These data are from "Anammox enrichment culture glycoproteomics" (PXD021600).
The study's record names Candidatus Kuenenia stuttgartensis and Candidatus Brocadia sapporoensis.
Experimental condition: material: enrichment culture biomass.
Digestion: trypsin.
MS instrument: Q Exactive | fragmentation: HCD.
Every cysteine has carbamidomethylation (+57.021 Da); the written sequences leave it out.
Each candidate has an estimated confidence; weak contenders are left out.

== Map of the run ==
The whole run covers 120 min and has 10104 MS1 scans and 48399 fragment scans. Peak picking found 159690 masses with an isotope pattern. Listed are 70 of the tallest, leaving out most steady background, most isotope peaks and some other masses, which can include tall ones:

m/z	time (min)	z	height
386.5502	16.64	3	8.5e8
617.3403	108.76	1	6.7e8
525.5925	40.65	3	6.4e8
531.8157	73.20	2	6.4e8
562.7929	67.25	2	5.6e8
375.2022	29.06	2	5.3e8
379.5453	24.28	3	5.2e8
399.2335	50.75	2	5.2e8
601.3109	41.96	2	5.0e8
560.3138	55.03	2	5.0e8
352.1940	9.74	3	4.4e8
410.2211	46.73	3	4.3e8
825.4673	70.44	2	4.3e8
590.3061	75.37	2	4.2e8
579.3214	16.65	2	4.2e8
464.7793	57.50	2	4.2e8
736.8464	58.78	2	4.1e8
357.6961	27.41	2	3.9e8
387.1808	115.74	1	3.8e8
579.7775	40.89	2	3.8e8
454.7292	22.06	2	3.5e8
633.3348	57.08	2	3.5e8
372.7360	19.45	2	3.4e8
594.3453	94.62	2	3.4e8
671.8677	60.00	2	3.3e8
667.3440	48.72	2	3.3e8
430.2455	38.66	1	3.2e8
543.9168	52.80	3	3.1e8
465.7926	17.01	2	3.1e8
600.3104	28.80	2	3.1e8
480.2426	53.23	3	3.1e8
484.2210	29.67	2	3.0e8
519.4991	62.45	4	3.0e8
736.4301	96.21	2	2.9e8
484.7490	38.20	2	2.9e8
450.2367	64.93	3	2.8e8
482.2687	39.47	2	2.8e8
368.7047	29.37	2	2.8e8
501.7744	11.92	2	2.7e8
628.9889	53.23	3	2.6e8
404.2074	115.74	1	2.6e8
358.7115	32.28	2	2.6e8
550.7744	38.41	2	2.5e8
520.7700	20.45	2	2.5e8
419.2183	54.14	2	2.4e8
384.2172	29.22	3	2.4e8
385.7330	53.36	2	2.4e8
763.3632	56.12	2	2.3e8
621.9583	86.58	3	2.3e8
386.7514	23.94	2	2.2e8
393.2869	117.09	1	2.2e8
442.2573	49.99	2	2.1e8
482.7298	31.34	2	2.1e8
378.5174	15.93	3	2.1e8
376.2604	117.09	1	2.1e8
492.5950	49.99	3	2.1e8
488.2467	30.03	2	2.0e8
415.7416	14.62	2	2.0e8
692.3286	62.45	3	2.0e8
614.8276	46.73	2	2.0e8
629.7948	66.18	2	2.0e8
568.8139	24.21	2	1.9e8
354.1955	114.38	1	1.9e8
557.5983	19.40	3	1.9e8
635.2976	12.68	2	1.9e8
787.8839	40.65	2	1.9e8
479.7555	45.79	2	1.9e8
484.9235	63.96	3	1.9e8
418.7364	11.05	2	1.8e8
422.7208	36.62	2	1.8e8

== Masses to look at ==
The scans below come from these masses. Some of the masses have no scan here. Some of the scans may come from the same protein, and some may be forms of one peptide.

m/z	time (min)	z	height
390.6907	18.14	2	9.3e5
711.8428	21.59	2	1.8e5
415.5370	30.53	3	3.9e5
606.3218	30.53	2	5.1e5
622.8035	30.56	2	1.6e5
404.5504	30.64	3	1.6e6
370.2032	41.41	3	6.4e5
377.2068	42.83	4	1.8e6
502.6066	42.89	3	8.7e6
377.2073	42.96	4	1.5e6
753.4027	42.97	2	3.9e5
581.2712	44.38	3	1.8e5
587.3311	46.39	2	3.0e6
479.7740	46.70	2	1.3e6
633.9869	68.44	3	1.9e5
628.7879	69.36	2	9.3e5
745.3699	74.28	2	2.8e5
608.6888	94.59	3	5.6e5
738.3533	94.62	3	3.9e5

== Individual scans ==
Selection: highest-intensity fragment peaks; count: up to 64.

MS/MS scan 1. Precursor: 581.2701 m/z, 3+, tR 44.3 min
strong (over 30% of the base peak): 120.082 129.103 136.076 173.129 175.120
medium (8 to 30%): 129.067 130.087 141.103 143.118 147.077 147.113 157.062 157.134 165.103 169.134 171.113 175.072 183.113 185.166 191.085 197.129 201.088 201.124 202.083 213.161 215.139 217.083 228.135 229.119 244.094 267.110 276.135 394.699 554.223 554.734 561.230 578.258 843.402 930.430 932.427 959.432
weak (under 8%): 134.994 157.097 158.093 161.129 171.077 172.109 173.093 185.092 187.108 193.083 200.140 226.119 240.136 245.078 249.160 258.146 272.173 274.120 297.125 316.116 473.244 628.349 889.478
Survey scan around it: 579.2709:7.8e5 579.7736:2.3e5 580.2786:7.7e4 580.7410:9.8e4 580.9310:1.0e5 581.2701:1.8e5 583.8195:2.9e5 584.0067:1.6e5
Rank 1: no reliable match

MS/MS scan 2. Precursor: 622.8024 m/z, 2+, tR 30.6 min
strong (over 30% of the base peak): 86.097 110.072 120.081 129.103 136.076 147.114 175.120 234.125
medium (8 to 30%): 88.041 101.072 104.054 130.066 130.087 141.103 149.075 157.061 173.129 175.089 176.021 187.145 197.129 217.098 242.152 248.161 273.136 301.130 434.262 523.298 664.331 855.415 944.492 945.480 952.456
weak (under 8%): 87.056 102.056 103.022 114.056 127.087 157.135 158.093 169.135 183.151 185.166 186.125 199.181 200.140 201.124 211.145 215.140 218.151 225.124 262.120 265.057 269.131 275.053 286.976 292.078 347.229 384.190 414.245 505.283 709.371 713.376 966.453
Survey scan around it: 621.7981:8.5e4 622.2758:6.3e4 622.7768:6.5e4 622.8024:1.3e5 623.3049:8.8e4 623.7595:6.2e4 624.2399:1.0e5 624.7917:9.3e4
Rank 1: NFQGNSYSVTK
Confidence: 90%
Close rivals: n/a
What each peak is:
147.114 → y1
248.161 → y2
347.229 → y3
434.262 → y4
262.120 → b2
129.103 → y1-H2O
130.087 → y1-NH3
966.453 → y9-NH3
87.056 → a1
234.125 → a2
101.072 → immonium Q
120.081 → immonium F
136.076 → immonium Y

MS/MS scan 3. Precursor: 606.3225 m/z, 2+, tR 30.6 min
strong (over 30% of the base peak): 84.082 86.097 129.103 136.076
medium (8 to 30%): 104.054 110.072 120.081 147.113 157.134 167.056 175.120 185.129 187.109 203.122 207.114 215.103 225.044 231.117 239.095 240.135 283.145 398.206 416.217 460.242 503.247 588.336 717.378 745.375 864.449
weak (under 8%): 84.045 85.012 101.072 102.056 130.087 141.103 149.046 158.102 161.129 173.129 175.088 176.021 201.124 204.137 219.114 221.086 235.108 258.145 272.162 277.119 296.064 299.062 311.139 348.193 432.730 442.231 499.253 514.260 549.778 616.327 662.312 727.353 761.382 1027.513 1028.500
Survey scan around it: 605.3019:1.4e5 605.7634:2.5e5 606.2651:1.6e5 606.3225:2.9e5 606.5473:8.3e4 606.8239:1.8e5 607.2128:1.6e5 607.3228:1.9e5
Rank 1: IAYFEKPSEK
Confidence: 99%
Close rivals: n/a
What each peak is:
147.113 → y1
460.242 → y4
588.336 → y5
717.378 → y6
864.449 → y7
432.730 → y7++
1027.513 → y8
514.260 → y8++
549.778 → y9++
185.129 → b2
348.193 → b3
129.103 → y1-H2O
130.087 → y1-NH3
258.145 → y2-H2O
442.231 → y4-H2O
157.134 → a2
207.114 → internal AY-CO
235.108 → internal AY
277.119 → internal FE
283.145 → internal YF-CO
311.139 → internal YF
84.045 → immonium E-H2O
84.082 → immonium K-NH3
86.097 → immonium L/I
102.056 → immonium E
120.081 → immonium F
136.076 → immonium Y

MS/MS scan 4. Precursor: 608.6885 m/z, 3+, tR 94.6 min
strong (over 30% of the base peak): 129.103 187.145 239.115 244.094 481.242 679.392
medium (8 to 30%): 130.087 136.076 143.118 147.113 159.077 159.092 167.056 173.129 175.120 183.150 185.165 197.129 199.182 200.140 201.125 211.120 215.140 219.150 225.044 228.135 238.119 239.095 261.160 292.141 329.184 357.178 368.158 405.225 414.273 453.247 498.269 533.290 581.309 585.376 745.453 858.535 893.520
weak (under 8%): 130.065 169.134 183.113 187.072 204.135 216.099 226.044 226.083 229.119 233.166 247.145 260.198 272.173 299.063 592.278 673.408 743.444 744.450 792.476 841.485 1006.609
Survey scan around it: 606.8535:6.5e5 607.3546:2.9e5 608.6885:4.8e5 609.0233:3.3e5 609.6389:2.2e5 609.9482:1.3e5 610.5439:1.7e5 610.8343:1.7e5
Rank 1: TLNELFVLTLPGHLQK at M+1
Confidence: 90%
Close rivals: n/a
What each peak is:
147.113 → y1
679.392 → y6
792.476 → y7
893.520 → y8
1006.609 → y9
215.140 → b2
329.184 → b3
129.103 → y1-H2O
130.087 → y1-NH3
197.129 → b2-H2O
187.145 → a2
292.141 → internal PGH
357.178 → internal LNE
405.225 → internal LPGH

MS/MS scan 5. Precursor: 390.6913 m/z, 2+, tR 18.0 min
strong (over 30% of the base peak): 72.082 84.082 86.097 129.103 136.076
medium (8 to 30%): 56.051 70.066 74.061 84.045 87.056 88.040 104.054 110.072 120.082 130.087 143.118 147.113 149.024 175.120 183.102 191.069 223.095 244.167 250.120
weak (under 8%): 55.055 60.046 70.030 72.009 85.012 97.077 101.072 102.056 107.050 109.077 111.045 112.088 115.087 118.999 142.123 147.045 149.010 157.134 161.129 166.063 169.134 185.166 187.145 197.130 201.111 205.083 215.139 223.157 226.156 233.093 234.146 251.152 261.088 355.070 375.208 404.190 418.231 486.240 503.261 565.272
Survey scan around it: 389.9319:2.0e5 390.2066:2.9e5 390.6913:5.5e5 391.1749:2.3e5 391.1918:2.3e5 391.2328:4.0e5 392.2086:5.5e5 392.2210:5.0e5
Rank 1: no reliable match

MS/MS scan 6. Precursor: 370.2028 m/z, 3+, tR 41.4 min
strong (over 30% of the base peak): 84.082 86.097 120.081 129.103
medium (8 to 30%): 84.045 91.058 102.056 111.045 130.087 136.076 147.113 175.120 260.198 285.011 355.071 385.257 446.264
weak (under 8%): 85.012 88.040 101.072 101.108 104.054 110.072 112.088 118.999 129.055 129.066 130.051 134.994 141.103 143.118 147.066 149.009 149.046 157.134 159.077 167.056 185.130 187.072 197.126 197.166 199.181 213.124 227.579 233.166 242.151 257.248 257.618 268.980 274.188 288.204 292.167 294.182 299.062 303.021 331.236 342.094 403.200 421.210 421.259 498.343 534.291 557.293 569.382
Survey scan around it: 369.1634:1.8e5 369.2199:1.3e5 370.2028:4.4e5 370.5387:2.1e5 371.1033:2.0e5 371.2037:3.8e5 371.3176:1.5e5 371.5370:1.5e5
Rank 1: KYELEDALK
Confidence: 99%
Close rivals: n/a
What each peak is:
147.113 → y1
260.198 → y2
331.236 → y3
446.264 → y4
292.167 → b2
421.210 → b3
534.291 → b4
129.103 → y1-H2O
130.087 → y1-NH3
557.293 → y5-H2O
403.200 → b3-H2O
101.108 → a1
84.045 → immonium E-H2O
84.082 → immonium K-NH3
86.097 → immonium L/I
88.040 → immonium D
102.056 → immonium E
136.076 → immonium Y

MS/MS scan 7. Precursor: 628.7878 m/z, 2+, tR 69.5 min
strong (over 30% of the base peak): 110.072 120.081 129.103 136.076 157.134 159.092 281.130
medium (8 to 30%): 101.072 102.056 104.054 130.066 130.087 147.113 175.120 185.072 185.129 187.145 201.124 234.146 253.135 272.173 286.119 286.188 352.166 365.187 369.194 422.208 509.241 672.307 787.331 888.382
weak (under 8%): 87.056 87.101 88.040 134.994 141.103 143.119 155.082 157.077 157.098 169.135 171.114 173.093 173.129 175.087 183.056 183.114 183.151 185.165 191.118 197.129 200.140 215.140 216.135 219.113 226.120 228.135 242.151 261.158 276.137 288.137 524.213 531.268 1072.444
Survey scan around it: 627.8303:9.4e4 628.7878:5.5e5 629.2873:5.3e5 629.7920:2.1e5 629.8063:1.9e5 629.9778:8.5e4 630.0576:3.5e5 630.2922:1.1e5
Rank 1: no reliable match

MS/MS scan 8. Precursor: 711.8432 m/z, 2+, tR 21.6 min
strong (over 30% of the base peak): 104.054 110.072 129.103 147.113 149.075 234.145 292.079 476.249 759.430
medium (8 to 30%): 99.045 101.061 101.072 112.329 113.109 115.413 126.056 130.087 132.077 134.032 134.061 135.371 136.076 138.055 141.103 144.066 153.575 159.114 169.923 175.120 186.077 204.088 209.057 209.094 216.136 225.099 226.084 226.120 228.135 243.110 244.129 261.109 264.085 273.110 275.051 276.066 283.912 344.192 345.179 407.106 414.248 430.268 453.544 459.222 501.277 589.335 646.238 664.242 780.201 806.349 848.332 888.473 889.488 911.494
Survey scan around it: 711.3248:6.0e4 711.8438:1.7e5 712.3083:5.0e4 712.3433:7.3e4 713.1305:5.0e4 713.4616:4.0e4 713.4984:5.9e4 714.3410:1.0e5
Rank 1: MCDKEGIINQSK
Confidence: 99%
Close rivals: n/a
What each peak is:
147.113 → y1
234.145 → y2
476.249 → y4
589.335 → y5
759.430 → y7
888.473 → y8
292.079 → b2
407.106 → b3
664.242 → b5
129.103 → y1-H2O
130.087 → y1-NH3
216.136 → y2-H2O
344.192 → y3-H2O
345.179 → y3-NH3
459.222 → y4-NH3
646.238 → b5-H2O
264.085 → a2
101.072 → immonium Q
104.054 → immonium M

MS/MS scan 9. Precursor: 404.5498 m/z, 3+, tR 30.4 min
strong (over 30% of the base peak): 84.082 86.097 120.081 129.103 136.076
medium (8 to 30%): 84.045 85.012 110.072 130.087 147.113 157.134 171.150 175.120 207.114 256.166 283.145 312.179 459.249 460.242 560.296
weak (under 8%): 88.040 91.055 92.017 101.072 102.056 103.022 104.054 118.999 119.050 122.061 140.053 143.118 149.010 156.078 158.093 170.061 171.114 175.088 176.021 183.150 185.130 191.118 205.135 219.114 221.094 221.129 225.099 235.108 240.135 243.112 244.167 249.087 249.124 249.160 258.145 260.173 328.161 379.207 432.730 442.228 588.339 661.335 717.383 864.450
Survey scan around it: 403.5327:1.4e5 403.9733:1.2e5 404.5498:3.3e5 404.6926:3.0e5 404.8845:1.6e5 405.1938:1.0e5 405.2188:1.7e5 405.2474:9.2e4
The same neutral mass as scan 3, in a different charge state and at about the same time. Recurring here: that scan's b2, y1, y4, y5, y6, y7 and y7++.
Rank 1: IAYFEKPSEK
Confidence: 99%
Close rivals: n/a
What each peak is:
147.113 → y1
460.242 → y4
588.339 → y5
717.383 → y6
864.450 → y7
432.730 → y7++
185.130 → b2
129.103 → y1-H2O
130.087 → y1-NH3
258.145 → y2-H2O
442.228 → y4-H2O
157.134 → a2
207.114 → internal AY-CO
235.108 → internal AY
84.045 → immonium E-H2O
84.082 → immonium K-NH3
86.097 → immonium L/I
102.056 → immonium E
120.081 → immonium F
136.076 → immonium Y

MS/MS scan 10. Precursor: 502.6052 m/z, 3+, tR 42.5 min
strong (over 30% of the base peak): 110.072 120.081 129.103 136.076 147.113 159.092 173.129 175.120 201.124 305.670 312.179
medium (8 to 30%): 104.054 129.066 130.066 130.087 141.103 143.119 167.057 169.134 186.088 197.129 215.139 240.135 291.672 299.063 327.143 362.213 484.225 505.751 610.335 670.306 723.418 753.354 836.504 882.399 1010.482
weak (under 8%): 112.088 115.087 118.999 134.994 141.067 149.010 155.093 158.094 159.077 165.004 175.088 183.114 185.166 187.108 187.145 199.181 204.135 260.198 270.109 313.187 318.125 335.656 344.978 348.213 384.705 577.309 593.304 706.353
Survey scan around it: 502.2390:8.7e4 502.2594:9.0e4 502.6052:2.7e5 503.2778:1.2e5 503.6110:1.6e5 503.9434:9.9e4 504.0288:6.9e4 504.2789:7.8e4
Rank 1: SLVPVKEQSFSER
Confidence: 90%
Close rivals: n/a
What each peak is:
175.120 → y1
753.354 → y6
882.399 → y7
505.751 → y8++
201.124 → b2
158.094 → y1-NH3
183.114 → b2-H2O
173.129 → a2
112.088 → immonium R-NH3
120.081 → immonium F

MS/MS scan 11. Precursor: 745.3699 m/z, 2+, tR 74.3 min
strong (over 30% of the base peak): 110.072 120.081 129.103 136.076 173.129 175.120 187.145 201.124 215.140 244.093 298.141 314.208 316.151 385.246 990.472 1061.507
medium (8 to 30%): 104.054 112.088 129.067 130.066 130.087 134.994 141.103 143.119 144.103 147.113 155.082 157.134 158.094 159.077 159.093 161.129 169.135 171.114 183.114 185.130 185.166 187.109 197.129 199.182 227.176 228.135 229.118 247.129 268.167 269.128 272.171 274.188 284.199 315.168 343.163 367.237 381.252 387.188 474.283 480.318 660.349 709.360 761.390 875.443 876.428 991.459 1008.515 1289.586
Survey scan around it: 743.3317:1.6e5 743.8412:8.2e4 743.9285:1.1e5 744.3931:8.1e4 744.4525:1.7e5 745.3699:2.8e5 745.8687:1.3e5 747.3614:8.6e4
Rank 1: ISDLADNTGEWLR
Confidence: 99%
Close rivals: n/a
What each peak is:
175.120 → y1
474.283 → y3
660.349 → y5
761.390 → y6
875.443 → y7
990.472 → y8
1061.507 → y9
201.124 → b2
316.151 → b3
158.094 → y1-NH3
183.114 → b2-H2O
298.141 → b3-H2O
173.129 → a2
387.188 → internal SDLA
112.088 → immonium R-NH3
159.093 → immonium W

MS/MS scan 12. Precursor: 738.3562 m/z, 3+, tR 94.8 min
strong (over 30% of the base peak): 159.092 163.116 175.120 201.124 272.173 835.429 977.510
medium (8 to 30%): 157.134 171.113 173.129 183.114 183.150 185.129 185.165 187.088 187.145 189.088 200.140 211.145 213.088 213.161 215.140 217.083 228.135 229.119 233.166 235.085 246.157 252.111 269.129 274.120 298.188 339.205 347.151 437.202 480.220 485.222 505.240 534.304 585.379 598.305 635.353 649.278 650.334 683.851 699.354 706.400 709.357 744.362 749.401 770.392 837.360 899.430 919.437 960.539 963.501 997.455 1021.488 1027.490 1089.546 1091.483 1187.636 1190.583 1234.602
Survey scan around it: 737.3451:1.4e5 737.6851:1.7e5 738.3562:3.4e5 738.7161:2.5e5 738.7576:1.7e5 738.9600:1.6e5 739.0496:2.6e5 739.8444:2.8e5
Rank 1: KVEGGWGDFDVAISTPDMMR at M+2
Confidence: 70%
Close rivals: n/a
What each peak is:
175.120 → y1
437.202 → y3
649.278 → y5
837.360 → y7
1021.488 → y9
1091.483 → b10
211.145 → b2-NH3
339.205 → b3-H2O
480.220 → b9-NH3++
159.092 → immonium W

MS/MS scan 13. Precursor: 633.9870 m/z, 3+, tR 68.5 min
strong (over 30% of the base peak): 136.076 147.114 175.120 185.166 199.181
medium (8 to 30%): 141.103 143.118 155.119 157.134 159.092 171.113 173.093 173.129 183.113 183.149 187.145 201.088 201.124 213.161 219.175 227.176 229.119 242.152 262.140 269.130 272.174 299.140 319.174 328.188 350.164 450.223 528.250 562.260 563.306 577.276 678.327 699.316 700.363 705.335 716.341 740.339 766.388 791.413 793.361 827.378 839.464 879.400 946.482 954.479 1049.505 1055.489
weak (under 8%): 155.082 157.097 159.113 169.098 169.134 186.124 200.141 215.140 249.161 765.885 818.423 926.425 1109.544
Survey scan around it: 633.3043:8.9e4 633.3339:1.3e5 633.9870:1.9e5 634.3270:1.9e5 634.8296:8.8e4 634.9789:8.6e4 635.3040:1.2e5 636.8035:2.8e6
Rank 1: LHSGDPAIYGAIQE[Methyl]QMR
Confidence: 40%
Close rivals: n/a
What each peak is:
175.120 → y1
577.276 → y4
705.335 → y5
818.423 → y6
946.482 → y8
1109.544 → y9
678.327 → b7
791.413 → b8
954.479 → b9
242.152 → internal GAI
136.076 → immonium Y

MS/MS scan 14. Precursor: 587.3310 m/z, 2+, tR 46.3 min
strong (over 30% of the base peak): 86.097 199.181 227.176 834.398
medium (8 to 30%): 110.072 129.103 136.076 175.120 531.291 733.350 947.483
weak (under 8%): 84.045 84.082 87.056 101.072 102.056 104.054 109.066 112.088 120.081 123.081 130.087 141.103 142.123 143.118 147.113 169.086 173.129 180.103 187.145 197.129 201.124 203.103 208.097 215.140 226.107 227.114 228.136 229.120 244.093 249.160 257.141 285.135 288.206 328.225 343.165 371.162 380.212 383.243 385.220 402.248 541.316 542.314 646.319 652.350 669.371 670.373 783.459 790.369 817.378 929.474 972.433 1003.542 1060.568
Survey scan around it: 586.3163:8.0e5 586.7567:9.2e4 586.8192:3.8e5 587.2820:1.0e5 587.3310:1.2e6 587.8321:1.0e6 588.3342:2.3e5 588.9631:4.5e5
Rank 1: ILITSDENIR
Confidence: 99%
Close rivals: n/a
What each peak is:
175.120 → y1
288.206 → y2
402.248 → y3
531.291 → y4
646.319 → y5
733.350 → y6
834.398 → y7
947.483 → y8
1060.568 → y9
227.176 → b2
385.220 → y3-NH3
817.378 → y7-NH3
929.474 → y8-H2O
199.181 → a2
187.145 → internal IT-CO
197.129 → internal IT-H2O
215.140 → internal IT
228.136 → internal NI
244.093 → internal EN
328.225 → internal LIT
84.045 → immonium E-H2O
86.097 → immonium L/I
87.056 → immonium N
102.056 → immonium E
112.088 → immonium R-NH3

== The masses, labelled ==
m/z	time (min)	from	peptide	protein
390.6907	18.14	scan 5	unassigned	-
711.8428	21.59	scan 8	MCDKEGIINQSK	rpsU
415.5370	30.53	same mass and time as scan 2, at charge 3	NFQGNSYSVTK	Exported protein (Q1PY07)
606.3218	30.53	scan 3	IAYFEKPSEK	rpsU
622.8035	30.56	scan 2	NFQGNSYSVTK	Exported protein (Q1PY07)
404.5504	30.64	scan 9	IAYFEKPSEK	rpsU
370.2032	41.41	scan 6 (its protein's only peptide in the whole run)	KYELEDALK	rplA (rests on one peptide)
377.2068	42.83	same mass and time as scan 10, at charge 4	SLVPVKEQSFSER	Exported protein (Q1PY07)
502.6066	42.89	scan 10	SLVPVKEQSFSER	Exported protein (Q1PY07)
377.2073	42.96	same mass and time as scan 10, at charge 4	SLVPVKEQSFSER	Exported protein (Q1PY07)
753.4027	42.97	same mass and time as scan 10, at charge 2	SLVPVKEQSFSER	Exported protein (Q1PY07)
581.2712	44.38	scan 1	unassigned	-
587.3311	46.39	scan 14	ILITSDENIR	rpsU
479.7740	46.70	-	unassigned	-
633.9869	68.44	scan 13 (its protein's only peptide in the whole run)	LHSGDPAIYGAIQE[Methyl]QMR (only a guess)	Tetrapyrrole methylase domain-containing protein (Q1Q0L1), if the peptide is right (rests on one peptide)
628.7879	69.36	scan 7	unassigned	-
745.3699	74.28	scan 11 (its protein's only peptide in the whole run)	ISDLADNTGEWLR	mcsB (rests on one peptide)
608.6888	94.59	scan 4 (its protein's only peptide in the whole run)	TLNELFVLTLPGHLQK at M+1	mcsB (rests on one peptide)
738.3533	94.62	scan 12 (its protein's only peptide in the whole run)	KVEGGWGDFDVAISTPDMMR at M+2 (uncertain)	rplA, if the peptide is right (rests on one peptide)

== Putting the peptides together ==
- Scans 2 and 10: 2 peptides of Exported protein (KsCSTR_03060, Q1PY07, Kuenenia stuttgartiensis). These scans cover residues 85-95 and 209-221 of its 408 residues.
- Scans 3, 8, 9 and 14: 3 peptides of Small ribosomal subunit protein bS21 (rpsU, Q1PZT1, Kuenenia stuttgartiensis). These scans cover residues 4-13, 22-33 and 35-44 of its 82 residues.
- Scans 4 and 11: 2 peptides of Protein-arginine kinase (mcsB, Q1Q1E9, Kuenenia stuttgartiensis). These scans cover residues 3-15 and 309-324 of its 355 residues.